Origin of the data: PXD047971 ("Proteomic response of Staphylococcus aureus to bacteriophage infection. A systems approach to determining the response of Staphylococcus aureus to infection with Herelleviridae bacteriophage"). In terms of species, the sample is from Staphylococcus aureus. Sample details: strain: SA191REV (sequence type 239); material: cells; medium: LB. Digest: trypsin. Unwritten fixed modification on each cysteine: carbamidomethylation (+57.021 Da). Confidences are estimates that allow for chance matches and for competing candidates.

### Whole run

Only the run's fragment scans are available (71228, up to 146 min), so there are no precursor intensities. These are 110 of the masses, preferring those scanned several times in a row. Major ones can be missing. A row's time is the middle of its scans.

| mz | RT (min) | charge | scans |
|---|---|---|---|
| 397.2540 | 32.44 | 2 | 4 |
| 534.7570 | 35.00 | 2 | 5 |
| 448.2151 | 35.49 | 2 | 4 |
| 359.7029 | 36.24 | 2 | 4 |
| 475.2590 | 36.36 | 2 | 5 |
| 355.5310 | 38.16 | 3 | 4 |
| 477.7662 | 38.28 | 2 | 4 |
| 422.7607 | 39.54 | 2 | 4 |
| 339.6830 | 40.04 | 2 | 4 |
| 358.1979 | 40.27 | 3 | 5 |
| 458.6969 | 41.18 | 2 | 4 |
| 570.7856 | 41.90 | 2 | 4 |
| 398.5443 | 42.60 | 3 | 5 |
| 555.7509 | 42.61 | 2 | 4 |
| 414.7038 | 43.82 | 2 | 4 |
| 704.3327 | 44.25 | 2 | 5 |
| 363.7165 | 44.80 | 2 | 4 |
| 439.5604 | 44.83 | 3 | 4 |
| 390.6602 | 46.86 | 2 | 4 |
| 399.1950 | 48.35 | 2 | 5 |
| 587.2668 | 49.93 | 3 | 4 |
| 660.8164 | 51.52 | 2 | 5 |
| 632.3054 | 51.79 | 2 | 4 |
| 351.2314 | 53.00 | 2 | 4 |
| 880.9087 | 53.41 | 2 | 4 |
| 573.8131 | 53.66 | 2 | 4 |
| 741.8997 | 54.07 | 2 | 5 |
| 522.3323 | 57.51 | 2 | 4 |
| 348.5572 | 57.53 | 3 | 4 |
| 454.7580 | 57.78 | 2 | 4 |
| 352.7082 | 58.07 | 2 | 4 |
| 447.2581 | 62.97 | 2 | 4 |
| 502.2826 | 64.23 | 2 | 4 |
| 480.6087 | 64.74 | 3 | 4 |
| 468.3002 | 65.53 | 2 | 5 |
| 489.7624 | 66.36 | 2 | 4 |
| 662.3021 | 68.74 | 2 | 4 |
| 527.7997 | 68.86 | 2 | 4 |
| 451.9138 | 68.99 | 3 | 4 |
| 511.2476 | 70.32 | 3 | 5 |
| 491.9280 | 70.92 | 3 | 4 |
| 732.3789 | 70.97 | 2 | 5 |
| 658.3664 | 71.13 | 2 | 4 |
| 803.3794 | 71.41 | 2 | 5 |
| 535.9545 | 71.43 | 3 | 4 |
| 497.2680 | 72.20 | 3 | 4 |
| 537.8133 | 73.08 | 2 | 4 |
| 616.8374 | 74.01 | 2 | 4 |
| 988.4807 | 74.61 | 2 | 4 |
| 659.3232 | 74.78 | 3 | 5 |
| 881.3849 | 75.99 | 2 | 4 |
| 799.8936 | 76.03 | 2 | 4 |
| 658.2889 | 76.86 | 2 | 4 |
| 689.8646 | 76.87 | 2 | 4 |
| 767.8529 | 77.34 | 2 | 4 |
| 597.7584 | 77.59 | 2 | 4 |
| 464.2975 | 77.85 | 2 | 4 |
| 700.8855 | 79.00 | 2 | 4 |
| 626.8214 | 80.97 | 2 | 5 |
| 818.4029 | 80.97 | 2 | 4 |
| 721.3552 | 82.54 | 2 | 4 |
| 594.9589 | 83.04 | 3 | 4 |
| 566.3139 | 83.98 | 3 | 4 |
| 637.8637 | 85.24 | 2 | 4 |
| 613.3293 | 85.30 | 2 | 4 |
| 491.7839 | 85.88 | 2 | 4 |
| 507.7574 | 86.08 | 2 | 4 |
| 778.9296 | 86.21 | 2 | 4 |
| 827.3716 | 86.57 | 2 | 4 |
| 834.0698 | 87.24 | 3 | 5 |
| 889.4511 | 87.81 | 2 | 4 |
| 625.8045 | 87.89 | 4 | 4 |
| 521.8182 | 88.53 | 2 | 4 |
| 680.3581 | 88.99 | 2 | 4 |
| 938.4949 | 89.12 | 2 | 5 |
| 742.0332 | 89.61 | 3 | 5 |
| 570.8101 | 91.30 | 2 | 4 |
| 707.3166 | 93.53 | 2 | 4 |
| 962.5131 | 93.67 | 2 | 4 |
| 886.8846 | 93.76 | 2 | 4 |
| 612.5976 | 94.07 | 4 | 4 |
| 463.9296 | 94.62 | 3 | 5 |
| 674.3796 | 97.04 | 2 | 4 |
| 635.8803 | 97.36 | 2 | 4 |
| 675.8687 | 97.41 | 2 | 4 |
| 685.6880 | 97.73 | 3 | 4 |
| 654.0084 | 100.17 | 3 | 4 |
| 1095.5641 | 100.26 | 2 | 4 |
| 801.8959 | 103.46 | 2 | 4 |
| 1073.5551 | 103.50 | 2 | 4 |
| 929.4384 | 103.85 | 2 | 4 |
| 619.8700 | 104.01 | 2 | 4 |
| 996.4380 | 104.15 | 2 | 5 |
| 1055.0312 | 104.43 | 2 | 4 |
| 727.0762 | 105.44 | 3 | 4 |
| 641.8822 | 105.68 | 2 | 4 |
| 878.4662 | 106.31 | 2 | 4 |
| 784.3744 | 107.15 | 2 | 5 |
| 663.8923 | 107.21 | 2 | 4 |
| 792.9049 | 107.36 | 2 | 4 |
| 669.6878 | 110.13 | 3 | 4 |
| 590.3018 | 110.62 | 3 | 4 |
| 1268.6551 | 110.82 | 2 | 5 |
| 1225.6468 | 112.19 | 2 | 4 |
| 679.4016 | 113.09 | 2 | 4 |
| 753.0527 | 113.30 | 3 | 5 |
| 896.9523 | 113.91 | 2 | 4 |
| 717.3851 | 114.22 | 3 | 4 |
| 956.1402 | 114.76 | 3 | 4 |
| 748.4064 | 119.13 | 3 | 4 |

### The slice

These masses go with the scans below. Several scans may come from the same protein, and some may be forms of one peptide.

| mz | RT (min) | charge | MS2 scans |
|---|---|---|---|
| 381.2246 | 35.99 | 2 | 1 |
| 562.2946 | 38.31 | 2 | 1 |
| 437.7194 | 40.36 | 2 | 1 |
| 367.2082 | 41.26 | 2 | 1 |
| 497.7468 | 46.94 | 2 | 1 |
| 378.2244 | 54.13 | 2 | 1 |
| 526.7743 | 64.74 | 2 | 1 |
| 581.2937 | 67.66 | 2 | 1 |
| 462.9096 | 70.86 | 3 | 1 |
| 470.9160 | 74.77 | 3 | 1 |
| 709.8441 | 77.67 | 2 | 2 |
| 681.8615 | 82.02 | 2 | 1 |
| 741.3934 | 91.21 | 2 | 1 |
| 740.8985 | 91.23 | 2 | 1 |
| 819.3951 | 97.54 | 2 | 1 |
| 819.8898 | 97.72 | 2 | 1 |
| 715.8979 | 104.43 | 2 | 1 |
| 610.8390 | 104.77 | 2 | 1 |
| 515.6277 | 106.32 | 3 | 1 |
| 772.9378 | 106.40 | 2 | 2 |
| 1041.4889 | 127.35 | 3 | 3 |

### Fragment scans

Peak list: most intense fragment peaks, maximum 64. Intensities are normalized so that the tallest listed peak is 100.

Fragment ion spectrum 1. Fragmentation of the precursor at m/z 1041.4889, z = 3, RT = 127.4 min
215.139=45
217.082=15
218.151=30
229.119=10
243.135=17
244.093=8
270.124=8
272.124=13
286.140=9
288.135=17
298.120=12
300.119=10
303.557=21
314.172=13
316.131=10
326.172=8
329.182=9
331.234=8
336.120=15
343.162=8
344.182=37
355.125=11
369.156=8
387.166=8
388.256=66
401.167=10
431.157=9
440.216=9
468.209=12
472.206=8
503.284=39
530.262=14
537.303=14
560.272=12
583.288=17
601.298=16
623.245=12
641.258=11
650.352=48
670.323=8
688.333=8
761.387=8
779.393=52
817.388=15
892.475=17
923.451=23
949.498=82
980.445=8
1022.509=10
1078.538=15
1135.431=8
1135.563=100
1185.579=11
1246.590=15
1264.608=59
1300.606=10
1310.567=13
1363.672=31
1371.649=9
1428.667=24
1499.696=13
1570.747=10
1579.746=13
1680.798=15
Peptide: not identified

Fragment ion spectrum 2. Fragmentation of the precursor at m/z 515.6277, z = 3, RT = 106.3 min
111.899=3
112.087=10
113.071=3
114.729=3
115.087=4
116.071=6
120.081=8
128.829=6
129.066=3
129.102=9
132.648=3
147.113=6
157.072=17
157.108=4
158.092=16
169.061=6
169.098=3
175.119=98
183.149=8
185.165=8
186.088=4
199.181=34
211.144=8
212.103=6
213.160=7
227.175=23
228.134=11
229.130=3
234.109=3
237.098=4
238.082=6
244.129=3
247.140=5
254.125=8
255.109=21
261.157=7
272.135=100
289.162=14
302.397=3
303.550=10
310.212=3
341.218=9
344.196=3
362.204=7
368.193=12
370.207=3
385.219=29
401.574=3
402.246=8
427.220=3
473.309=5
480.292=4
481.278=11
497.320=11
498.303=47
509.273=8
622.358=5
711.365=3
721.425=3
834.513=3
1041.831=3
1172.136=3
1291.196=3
Peptide: GQSEPIVLVIFTNK
Confidence: probable, 90%
Source protein: Beta-lactamase (blaZ, P00807)
Ions assigned:
255.109	b3-H2O
158.092	a2
129.102	y1-H2O
509.273	y4
120.081	imm(F)
261.157	y2
362.204	y3
169.061	b2-NH3
147.113	y1
622.358	y5
186.088	b2
721.425	y6
244.129	y2-NH3
711.365	b7
834.513	y7
344.196	y3-H2O

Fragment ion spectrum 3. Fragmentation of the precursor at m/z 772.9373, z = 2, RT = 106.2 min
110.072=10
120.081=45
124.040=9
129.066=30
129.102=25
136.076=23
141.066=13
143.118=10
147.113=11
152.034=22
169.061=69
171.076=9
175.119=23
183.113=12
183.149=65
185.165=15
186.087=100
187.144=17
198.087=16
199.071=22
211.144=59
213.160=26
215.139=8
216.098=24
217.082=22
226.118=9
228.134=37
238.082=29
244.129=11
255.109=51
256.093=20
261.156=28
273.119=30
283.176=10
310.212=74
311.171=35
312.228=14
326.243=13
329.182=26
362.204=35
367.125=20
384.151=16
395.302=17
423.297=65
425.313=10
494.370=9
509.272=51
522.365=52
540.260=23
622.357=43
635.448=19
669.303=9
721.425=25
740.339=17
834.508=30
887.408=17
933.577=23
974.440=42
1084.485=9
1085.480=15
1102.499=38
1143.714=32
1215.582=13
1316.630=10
The same neutral mass as scan 2, at another charge and at about the same time. The peaks in common include scan 2's b2, y1, y2, y3, y4, y5, y6 and y7.
Peptide: GQSEPIVLVIFTNK
Confidence: secure, 99%
Source protein: Beta-lactamase (blaZ, P00807)
Ions assigned:
186.087	b2
310.212	int. PIV
169.061	b2-NH3
423.297	int. PIVL
522.365	int. PIVLV
509.272	y4
255.109	b3-H2O
120.081	imm(F)
622.357	y5
362.204	y3
1143.714	y10
273.119	b3
834.508	y7
261.156	y2
721.425	y6
129.102	y1-H2O
933.577	y8
256.093	b3-NH3
635.448	int. PIVLVI
384.151	b4-H2O
312.228	int. VLV
326.243	int. IVL
244.129	y2-NH3
147.113	y1
425.313	int. IVLV

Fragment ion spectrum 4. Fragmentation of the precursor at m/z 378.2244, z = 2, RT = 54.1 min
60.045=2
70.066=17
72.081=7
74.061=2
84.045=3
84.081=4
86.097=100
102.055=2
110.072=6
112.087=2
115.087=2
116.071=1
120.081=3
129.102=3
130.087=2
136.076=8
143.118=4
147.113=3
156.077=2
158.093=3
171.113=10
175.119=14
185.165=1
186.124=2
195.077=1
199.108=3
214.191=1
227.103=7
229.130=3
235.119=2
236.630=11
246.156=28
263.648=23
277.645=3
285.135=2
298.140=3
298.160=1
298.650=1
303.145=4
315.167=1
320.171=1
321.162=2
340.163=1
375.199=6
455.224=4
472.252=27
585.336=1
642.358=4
Peptide: LGLPEAR
Confidence: secure, 99%
Source protein: Replication-associated recombination protein A (rarA, A0A8G2HZU9)
Ions assigned:
86.097	imm(L/I)
246.156	y2
472.252	y4
70.066	imm(P)
175.119	y1
236.630	y4^2
171.113	b2
227.103	int. PE
375.199	y3
455.224	y4-NH3
143.118	a2
642.358	y6
199.108	int. PE-CO
298.140	int. PEA
158.093	y1-NH3
229.130	y2-NH3
84.045	imm(E-H2O)
112.087	imm(R-NH3)
102.055	imm(E)
585.336	y5

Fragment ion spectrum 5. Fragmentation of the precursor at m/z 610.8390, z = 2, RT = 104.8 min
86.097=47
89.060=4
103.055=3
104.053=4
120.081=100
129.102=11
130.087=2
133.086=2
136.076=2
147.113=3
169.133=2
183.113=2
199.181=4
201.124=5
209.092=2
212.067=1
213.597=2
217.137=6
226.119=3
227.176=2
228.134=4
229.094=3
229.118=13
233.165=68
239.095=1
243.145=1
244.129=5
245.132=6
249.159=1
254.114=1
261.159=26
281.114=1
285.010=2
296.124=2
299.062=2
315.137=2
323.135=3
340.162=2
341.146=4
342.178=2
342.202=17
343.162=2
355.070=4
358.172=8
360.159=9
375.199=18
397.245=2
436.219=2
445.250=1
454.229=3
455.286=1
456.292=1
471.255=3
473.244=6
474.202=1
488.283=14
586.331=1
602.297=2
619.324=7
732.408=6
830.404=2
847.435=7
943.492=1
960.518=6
Peptide: FLLDLMLNNK
Confidence: secure, 99%
Source protein: Beta-lactamase (blaZ, P00807)
Ions assigned:
120.081	imm(F)
233.165	a2
86.097	imm(L/I)
261.159	b2
375.199	y3
342.202	int. LLD
488.283	y4
229.118	int. LD
129.102	y1-H2O
360.159	int. DLM
358.172	y3-NH3
619.324	y5
847.435	y7
245.132	int. LM
217.137	int. LM-CO
960.518	b8
473.244	int. LDLM
732.408	y6
201.124	int. LD-CO
244.129	y2-NH3
199.181	int. LL-CO
228.134	int. LN
104.053	imm(M)
147.113	y1
471.255	b4-H2O
229.094	int. NN
227.176	int. LL
342.178	int. LNN
602.297	y5-NH3
830.404	y7-NH3
130.087	y1-NH3
943.492	b8-NH3
455.286	int. LLDL
243.145	y2-H2O

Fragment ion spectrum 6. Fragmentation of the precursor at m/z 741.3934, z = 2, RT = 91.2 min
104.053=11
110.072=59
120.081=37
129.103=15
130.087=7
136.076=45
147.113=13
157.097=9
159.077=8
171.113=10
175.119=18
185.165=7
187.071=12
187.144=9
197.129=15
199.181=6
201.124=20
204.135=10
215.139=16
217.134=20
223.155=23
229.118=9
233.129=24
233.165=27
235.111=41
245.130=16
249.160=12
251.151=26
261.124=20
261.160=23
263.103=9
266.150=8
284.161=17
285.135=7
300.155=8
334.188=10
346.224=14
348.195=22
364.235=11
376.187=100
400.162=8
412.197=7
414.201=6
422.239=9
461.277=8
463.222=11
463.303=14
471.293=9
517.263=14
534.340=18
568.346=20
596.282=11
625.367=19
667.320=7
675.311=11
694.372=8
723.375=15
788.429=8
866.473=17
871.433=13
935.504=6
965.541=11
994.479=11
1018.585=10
Peptide: LTSMIFYGPPGIGK with an M+1 precursor
Confidence: probable, 90%
Source protein: Replication-associated recombination protein A (rarA, A0A8G2HZU9)
Ions assigned:
136.076	imm(Y)
120.081	imm(F)
568.346	y6
625.367	y7
284.161	b3-H2O
215.139	b2
197.129	b2-H2O
129.103	y1-H2O
147.113	y1
104.053	imm(M)
204.135	y2
422.239	int. PPGIG
187.144	a2
471.293	y5
788.429	y8
130.087	y1-NH3
935.504	y9

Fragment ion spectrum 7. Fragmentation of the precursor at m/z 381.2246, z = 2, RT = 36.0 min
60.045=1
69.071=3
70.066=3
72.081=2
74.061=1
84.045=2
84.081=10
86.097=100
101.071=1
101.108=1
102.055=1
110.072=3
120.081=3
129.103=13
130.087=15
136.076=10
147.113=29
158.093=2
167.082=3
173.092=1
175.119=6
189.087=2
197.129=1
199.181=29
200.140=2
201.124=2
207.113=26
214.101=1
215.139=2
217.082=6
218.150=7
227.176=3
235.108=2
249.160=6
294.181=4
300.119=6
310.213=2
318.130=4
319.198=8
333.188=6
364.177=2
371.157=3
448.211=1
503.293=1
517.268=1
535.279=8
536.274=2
Peptide: LISETAK
Confidence: probable, 95%
Source protein: Beta-lactamase (blaZ, P00807)
Ions assigned:
86.097	imm(L/I)
147.113	y1
199.181	a2
130.087	y1-NH3
129.103	y1-H2O
84.081	imm(K-NH3)
319.198	y3
218.150	y2
300.119	int. SET-H2O
217.082	int. SE
318.130	int. SET
227.176	b2
189.087	int. SE-CO
84.045	imm(E-H2O)
200.140	y2-H2O
201.124	y2-NH3
74.061	imm(T)
101.108	imm(K)
173.092	int. TA
102.055	imm(E)
60.045	imm(S)

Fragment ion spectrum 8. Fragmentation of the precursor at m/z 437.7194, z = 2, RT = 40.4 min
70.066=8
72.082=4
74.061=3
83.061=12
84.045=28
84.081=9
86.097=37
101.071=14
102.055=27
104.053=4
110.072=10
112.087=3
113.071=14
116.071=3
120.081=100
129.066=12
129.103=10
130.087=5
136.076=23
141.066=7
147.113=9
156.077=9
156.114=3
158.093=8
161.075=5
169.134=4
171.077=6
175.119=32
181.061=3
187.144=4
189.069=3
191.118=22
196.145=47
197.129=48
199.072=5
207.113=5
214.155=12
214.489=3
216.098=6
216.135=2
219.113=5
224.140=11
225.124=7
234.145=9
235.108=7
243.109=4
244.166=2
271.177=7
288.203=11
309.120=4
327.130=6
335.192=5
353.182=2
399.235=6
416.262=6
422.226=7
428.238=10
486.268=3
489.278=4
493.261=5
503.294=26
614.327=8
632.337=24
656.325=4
Peptide: FAYASTSK
Confidence: secure, 99%
Source protein: Beta-lactamase (blaZ, P00807)
Ions assigned:
120.081	imm(F)
136.076	imm(Y)
191.118	a2
129.103	y1-H2O
234.145	y2
84.081	imm(K-NH3)
147.113	y1
422.226	y4
493.261	y5
219.113	b2
335.192	y3
130.087	y1-NH3
656.325	y6
74.061	imm(T)
216.135	y2-H2O

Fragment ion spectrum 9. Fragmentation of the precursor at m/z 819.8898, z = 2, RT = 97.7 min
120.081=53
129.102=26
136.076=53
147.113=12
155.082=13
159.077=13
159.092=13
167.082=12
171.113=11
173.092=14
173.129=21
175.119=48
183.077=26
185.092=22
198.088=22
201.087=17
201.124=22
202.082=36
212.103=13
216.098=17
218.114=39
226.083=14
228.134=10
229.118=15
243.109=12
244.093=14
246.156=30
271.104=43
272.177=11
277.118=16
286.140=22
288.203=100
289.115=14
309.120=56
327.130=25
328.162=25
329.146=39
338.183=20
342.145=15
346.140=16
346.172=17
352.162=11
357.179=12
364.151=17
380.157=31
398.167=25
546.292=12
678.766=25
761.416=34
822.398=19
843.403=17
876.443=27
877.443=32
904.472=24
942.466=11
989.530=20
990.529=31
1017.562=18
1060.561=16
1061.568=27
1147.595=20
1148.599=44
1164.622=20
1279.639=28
Peptide: SNSAMSAIDSALSDIR with an M+1 precursor
Confidence: probable, 90%
Source protein: Replication-associated recombination protein A (rarA, A0A8G2HZU9)
Ions assigned:
288.203	y2
175.119	y1
1148.599	y11 13C
271.104	b3-H2O
202.082	b2
761.416	y7
877.443	y8 13C
990.529	y9 13C
1061.568	y10 13C
876.443	y8
1147.595	y11
989.530	y9
1060.561	y10
342.145	b4-H2O
289.115	b3

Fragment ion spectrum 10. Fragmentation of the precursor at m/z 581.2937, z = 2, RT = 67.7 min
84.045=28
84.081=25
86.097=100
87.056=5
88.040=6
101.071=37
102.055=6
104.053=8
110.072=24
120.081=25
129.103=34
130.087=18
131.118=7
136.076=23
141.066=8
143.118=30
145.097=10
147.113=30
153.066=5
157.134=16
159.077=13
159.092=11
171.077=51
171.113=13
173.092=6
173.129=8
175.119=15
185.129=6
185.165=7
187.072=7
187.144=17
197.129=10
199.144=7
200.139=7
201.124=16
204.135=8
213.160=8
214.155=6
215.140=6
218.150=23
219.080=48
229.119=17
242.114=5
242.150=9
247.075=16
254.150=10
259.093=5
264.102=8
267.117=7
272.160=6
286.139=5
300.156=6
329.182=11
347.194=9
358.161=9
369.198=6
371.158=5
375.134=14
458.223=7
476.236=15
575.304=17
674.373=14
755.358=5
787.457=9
Peptide: DMQLVVEEAK
Confidence: secure, 99%
Source protein: Replication-associated recombination protein A (rarA, A0A8G2HZU9)
Ions assigned:
86.097	imm(L/I)
219.080	a2
101.071	imm(Q)
129.103	y1-H2O
147.113	y1
84.045	imm(E-H2O)
84.081	imm(K-NH3)
218.150	y2
130.087	y1-NH3
575.304	y5
247.075	b2
201.124	y2-NH3
476.236	y4
674.373	y6
375.134	b3
329.182	y3-H2O
347.194	y3
787.457	y7
358.161	int. VEE
104.053	imm(M)
458.223	y4-H2O
200.139	y2-H2O
88.040	a1
102.055	imm(E)

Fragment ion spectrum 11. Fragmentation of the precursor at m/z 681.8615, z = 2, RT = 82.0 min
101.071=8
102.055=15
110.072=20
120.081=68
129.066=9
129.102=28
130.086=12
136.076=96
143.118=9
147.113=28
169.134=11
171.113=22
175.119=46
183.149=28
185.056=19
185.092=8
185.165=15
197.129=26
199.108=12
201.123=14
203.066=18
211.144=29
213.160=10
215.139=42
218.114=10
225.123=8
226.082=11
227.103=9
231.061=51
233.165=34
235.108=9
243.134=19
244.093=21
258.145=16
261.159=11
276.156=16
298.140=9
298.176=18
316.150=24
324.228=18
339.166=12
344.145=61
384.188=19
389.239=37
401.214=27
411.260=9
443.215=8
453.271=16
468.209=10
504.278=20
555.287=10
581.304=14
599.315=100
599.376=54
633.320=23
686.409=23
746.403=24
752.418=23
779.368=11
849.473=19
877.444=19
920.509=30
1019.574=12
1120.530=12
Peptide: DDIVAYSPILEK
Confidence: secure, 99%
Source protein: Beta-lactamase (blaZ, P00807)
Ions assigned:
136.076	imm(Y)
344.145	b3
599.376	y5
231.061	b2
389.239	y3
920.509	y8
129.102	y1-H2O
147.113	y1
316.150	a3
686.409	y6
849.473	y7
203.066	a2
298.176	int. SPI
324.228	int. PIL
276.156	y2
453.271	int. PILE
258.145	y2-H2O
102.055	imm(E)
130.086	y1-NH3
1019.574	y9
411.260	int. SPIL
443.215	b4
Probable second peptide in the scan: EINEMIESLER, 2+, precursor 681.83. Ions: y1 175.119, b2 243.134, y4 504.278, y5 633.320, y6 746.403, y7 877.444, y9 1120.530

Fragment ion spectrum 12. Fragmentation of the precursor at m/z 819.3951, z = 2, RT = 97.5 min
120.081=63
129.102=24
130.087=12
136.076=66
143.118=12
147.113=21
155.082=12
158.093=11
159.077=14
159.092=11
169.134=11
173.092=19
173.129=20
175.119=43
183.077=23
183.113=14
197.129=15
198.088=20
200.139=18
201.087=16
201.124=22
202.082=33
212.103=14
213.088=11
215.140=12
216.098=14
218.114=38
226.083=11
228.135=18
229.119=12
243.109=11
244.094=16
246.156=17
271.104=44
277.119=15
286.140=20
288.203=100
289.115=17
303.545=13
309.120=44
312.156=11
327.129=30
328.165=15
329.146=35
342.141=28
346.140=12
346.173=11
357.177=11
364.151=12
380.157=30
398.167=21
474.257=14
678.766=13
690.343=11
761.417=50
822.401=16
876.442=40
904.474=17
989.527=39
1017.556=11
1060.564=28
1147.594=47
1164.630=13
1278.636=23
Peptide: SNSAMSAIDSALSDIR
Confidence: secure, 99%
Source protein: Replication-associated recombination protein A (rarA, A0A8G2HZU9)
Ions assigned:
288.203	y2
761.417	y7
1147.594	y11
271.104	b3-H2O
175.119	y1
876.442	y8
989.527	y9
202.082	b2
1060.564	y10
342.141	b4-H2O
1278.636	y12
289.115	b3
158.093	y1-NH3

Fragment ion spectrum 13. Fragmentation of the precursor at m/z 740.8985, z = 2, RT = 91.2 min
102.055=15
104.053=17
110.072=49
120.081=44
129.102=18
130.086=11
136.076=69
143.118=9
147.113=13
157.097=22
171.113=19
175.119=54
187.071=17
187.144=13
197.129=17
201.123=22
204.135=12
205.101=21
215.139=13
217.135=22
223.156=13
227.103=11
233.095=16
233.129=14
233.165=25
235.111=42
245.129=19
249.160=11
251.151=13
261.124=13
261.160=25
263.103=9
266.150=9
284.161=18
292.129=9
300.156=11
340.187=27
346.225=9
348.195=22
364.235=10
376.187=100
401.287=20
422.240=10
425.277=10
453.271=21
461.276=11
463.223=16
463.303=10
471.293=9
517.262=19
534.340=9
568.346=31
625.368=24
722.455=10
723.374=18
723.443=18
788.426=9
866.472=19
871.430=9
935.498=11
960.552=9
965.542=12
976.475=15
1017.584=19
Peptide: LTSMIFYGPPGIGK
Confidence: secure, 99%
Source protein: Replication-associated recombination protein A (rarA, A0A8G2HZU9)
Ions assigned:
136.076	imm(Y)
120.081	imm(F)
568.346	y6
625.368	y7
284.161	b3-H2O
129.102	y1-H2O
197.129	b2-H2O
104.053	imm(M)
187.144	a2
147.113	y1
215.139	b2
204.135	y2
130.086	y1-NH3
935.498	y9
422.240	int. PPGIG
471.293	y5
788.426	y8

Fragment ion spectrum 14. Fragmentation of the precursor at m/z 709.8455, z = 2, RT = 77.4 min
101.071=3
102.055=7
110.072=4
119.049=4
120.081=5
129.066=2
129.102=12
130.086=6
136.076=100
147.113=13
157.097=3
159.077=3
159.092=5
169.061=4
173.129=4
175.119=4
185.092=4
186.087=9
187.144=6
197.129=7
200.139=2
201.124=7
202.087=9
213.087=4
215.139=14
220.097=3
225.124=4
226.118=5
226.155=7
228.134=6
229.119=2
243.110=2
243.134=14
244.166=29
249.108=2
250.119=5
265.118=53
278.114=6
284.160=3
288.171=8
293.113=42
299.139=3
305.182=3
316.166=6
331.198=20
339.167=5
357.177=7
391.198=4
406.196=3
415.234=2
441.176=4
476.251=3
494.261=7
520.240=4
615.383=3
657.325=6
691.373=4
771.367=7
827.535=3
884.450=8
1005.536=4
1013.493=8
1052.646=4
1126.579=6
Peptide: YEIELNYYSPK
Confidence: secure, 99%
Source protein: Beta-lactamase (blaZ, P00807)
Ions assigned:
136.076	imm(Y)
265.118	a2
293.113	b2
244.166	y2
331.198	y3
215.139	int. EI-CO
243.134	int. EI
147.113	y1
129.102	y1-H2O
884.450	y7
1013.493	y8
494.261	y4
102.055	imm(E)
771.367	y6
226.155	y2-H2O
357.177	int. ELN
130.086	y1-NH3
228.134	int. LN
278.114	int. NY
657.325	y5
1126.579	y9
339.167	int. ELN-H2O
250.119	int. NY-CO
441.176	int. NYY
391.198	int. LNY
185.092	int. SP
520.240	int. ELNY
225.124	int. EI-H2O
406.196	b3
476.251	y4-H2O
157.097	int. SP-CO
200.139	int. LN-CO

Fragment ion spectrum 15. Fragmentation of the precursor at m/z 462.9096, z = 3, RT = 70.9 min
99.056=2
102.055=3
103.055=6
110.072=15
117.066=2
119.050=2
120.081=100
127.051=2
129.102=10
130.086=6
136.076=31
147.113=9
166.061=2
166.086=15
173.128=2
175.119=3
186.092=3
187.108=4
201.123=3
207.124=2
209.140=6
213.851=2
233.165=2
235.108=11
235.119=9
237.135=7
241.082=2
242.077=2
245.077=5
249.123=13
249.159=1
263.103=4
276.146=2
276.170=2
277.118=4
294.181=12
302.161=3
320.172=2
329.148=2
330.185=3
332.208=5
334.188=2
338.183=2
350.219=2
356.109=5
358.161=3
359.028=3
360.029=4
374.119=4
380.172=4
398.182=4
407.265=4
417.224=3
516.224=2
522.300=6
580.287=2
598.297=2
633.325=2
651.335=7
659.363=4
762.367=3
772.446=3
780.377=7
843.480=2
Peptide: GSDVNAALHYLAR
Confidence: probable, 90%
Source protein: Replication-associated recombination protein A (rarA, A0A8G2HZU9)
Ions assigned:
136.076	imm(Y)
110.072	imm(H)
522.300	y4
659.363	y5
175.119	y1
330.185	y5^2
772.446	y6
598.297	b12-NH3^2
242.077	b3-H2O
127.051	b2-H2O
117.066	a2
843.480	y7

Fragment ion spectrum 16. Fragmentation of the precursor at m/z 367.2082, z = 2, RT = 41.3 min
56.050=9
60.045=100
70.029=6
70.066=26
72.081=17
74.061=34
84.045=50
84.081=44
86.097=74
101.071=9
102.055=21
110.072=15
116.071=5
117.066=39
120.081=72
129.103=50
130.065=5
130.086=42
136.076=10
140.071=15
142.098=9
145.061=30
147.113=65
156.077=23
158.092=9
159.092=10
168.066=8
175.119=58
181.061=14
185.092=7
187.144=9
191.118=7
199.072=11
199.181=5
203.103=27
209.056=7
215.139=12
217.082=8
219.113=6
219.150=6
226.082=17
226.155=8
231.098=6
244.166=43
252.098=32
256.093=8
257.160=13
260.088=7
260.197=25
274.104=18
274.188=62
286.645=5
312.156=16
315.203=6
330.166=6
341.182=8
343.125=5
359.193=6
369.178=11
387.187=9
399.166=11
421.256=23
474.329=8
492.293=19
Peptide: SGDTLIK
Confidence: probable, 95%
Source protein: Beta-lactamase (blaZ, P00807)
Ions assigned:
60.045	a1
86.097	imm(L/I)
147.113	y1
129.103	y1-H2O
84.081	imm(K-NH3)
130.086	y1-NH3
117.066	a2
74.061	imm(T)
145.061	b2
260.197	y2
274.104	int. GDT
312.156	int. DTL-H2O
387.187	int. GDTL
256.093	int. GDT-H2O
474.329	y4
260.088	b3
330.166	int. DTL
343.125	b4-H2O

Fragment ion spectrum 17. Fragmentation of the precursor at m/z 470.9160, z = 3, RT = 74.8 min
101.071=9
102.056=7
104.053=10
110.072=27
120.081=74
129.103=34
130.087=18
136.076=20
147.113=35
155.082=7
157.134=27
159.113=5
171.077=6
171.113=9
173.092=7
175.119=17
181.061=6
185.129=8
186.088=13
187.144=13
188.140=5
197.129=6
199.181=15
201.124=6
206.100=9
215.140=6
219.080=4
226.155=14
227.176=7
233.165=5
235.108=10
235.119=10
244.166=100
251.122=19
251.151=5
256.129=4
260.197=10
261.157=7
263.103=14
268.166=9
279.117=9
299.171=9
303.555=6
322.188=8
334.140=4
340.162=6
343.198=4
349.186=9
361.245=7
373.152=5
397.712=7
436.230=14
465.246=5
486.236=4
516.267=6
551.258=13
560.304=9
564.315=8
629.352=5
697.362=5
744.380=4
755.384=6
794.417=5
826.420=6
Peptide: QDFLLPHLENGK
Confidence: probable, 90%
Source protein: Replication-associated recombination protein A (rarA, A0A8G2HZU9)
Ions assigned:
120.081	imm(F)
147.113	y1
129.103	y1-H2O
110.072	imm(H)
130.087	y1-NH3
560.304	y5
349.186	y6^2
101.071	a1
102.056	imm(E)
397.712	y7^2
373.152	b3-H2O
794.417	y7
697.362	y6
465.246	precursor-NH3^3
486.236	b4-H2O

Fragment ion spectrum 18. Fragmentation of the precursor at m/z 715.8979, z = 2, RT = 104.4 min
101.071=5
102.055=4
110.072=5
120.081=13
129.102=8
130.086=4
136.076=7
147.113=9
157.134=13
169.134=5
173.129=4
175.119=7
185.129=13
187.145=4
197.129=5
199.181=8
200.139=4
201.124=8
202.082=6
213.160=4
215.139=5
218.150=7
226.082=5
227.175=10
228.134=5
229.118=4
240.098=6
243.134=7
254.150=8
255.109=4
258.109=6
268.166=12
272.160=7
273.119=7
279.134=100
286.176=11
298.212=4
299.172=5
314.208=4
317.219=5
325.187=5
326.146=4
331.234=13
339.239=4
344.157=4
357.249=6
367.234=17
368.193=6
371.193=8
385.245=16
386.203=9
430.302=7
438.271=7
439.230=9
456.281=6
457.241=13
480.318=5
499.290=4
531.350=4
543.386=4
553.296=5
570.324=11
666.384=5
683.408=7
Peptide: AINSAILLEQVPY
Confidence: secure, 99%
Source protein: Beta-lactamase (blaZ, P00807)
Ions assigned:
279.134	y2
385.245	int. SAIL
457.241	b5
185.129	b2
157.134	a2
570.324	b6
439.230	b5-H2O
386.203	b4
371.193	int. LEQ
254.150	int. SAI-H2O
136.076	imm(Y)
272.160	int. SAI
273.119	int. NSA
683.408	b7
368.193	b4-H2O
553.296	b6-NH3
101.071	imm(Q)
299.172	b3
325.187	int. QVP
666.384	b7-NH3
255.109	int. NSA-H2O
298.212	int. AIL
102.055	imm(E)

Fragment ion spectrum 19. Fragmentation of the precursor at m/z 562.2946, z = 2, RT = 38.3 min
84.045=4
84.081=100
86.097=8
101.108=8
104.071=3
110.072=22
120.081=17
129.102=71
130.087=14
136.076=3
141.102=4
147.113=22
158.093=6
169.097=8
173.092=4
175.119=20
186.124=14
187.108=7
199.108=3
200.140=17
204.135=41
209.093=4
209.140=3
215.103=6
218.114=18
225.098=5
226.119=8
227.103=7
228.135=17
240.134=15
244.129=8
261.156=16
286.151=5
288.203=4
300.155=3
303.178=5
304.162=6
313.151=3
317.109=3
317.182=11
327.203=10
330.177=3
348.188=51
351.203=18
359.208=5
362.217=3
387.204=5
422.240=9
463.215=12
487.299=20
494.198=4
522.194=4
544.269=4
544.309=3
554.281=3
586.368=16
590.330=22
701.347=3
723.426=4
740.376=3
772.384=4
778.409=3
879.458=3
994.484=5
Peptide: KDTSTPAAFGK with an M+1 precursor
Confidence: secure, 99%
Source protein: Beta-lactamase (blaZ, P00807)
Ions assigned:
84.081	imm(K-NH3)
129.102	y1-H2O
204.135	y2
590.330	y6
147.113	y1
351.203	y3
120.081	imm(F)
240.134	int. PAA
130.087	y1-NH3
186.124	y2-H2O
317.182	a3
422.240	y4
244.129	b2
226.119	b2-H2O
101.108	a1
227.103	b2-NH3
187.108	y2-NH3
387.204	int. PAAF
994.484	y10
772.384	b8
879.458	y9
778.409	y8
701.347	b7

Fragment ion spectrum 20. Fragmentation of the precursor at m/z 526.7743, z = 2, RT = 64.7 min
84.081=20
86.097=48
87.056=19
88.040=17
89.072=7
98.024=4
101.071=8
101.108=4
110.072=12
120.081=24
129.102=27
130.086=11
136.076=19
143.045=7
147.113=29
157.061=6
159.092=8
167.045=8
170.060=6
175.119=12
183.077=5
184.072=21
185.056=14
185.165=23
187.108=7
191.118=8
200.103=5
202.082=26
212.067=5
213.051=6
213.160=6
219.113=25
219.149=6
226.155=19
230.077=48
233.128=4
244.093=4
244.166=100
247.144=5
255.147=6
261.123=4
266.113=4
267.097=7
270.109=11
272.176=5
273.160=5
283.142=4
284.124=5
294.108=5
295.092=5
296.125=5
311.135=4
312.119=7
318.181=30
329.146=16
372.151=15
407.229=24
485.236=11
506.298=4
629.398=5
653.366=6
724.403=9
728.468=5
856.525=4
Peptide: NDVAFVYPK
Confidence: secure, 99%
Source protein: Beta-lactamase (blaZ, P00807)
Ions assigned:
244.166	y2
230.077	b2
318.181	int. VAF
147.113	y1
129.102	y1-H2O
202.082	a2
219.113	int. AF
120.081	imm(F)
407.229	y3
84.081	imm(K-NH3)
136.076	imm(Y)
226.155	y2-H2O
87.056	a1
88.040	imm(D)
329.146	b3
130.086	y1-NH3
724.403	y6
191.118	int. AF-CO
312.119	b3-NH3
653.366	y5
219.149	int. FV-CO
213.051	b2-NH3
247.144	int. FV
212.067	b2-H2O
233.128	int. YP-CO
101.108	imm(K)
506.298	y4
261.123	int. YP
311.135	b3-H2O

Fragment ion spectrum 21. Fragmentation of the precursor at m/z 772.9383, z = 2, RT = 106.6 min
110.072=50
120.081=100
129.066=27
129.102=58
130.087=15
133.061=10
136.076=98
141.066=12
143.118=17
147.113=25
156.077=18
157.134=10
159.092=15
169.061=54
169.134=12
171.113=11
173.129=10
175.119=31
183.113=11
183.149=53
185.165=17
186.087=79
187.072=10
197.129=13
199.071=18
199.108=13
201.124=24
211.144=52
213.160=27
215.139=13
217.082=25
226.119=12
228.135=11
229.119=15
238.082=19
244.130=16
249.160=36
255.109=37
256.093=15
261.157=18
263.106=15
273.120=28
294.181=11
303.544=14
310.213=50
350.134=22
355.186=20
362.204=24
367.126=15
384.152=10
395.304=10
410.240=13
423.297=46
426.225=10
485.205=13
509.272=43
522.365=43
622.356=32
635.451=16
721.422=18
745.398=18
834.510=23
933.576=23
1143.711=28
The same neutral mass as scan 2, in a different charge state and at about the same time. The peaks in common include scan 2's b2, y1, y2, y3, y4, y5, y6 and y7.
Peptide: GQSEPIVLVIFTNK
Confidence: secure, 99%
Source protein: Beta-lactamase (blaZ, P00807)
Ions assigned:
120.081	imm(F)
186.087	b2
129.102	y1-H2O
169.061	b2-NH3
310.213	int. PIV
423.297	int. PIVL
509.272	y4
522.365	int. PIVLV
255.109	b3-H2O
622.356	y5
273.120	b3
1143.711	y10
147.113	y1
362.204	y3
834.510	y7
933.576	y8
721.422	y6
261.157	y2
244.130	y2-NH3
635.451	int. PIVLVI
256.093	b3-NH3
130.087	y1-NH3
384.152	b4-H2O

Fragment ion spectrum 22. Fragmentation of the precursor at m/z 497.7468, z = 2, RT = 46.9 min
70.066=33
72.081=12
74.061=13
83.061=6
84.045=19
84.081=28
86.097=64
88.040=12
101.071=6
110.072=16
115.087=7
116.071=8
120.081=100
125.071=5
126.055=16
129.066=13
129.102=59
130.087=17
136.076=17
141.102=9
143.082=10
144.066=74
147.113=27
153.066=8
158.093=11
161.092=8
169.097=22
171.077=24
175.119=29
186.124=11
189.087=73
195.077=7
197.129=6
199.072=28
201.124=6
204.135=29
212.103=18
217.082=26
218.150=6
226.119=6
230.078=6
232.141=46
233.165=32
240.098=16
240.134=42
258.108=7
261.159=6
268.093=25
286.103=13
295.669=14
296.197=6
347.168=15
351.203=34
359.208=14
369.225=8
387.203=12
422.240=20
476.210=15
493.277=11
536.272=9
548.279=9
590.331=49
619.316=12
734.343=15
Peptide: DTSTPAAFGK
Confidence: secure, 99%
Source protein: Beta-lactamase (blaZ, P00807)
Ions assigned:
120.081	imm(F)
189.087	a2
129.102	y1-H2O
590.331	y6
240.134	int. PAA
351.203	y3
70.066	imm(P)
204.135	y2
84.081	imm(K-NH3)
199.072	b2-H2O
147.113	y1
217.082	b2
422.240	y4
130.087	y1-NH3
295.669	y6^2
74.061	imm(T)
286.103	b3-H2O
88.040	a1
387.203	int. PAAF
186.124	y2-H2O
493.277	y5

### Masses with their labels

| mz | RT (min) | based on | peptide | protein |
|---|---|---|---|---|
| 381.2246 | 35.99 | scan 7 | LISETAK | blaZ |
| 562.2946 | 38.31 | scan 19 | KDTSTPAAFGK with an M+1 precursor | blaZ |
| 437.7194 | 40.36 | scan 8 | FAYASTSK | blaZ |
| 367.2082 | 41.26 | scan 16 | SGDTLIK | blaZ |
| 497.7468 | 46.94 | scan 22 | DTSTPAAFGK | blaZ |
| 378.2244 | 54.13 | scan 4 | LGLPEAR | rarA |
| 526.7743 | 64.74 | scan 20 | NDVAFVYPK | blaZ |
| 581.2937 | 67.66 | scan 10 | DMQLVVEEAK | rarA |
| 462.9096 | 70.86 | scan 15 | GSDVNAALHYLAR | rarA |
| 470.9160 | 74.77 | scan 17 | QDFLLPHLENGK | rarA |
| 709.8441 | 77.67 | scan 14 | YEIELNYYSPK | blaZ |
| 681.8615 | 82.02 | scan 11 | DDIVAYSPILEK | blaZ |
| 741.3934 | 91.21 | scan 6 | LTSMIFYGPPGIGK with an M+1 precursor | rarA |
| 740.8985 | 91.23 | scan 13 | LTSMIFYGPPGIGK | rarA |
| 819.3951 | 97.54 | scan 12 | SNSAMSAIDSALSDIR | rarA |
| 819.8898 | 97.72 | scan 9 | SNSAMSAIDSALSDIR with an M+1 precursor | rarA |
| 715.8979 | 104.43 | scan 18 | AINSAILLEQVPY | blaZ |
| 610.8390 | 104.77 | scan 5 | FLLDLMLNNK | blaZ |
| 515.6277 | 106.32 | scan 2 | GQSEPIVLVIFTNK | blaZ |
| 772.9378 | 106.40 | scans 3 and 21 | GQSEPIVLVIFTNK | blaZ |
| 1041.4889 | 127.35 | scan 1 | not assigned | - |

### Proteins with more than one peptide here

- Scans 2, 3, 5, 7, 8, 11, 14, 16, 18, 19, 20, 21 and 22: 11 peptides of Beta-lactamase (blaZ, P00807). These scans cover residues 59-79, 91-102, 156-166, 169-179, 197-213, 236-258 and 269-275 of its 281 residues.
- Scans 4, 6, 9, 10, 12, 13, 15 and 17: 6 peptides of Replication-associated recombination protein A (rarA, A0A8G2HZU9). These scans cover residues 40-53, 80-89, 109-120, 254-266, 309-315 and 331-346 of its 424 residues.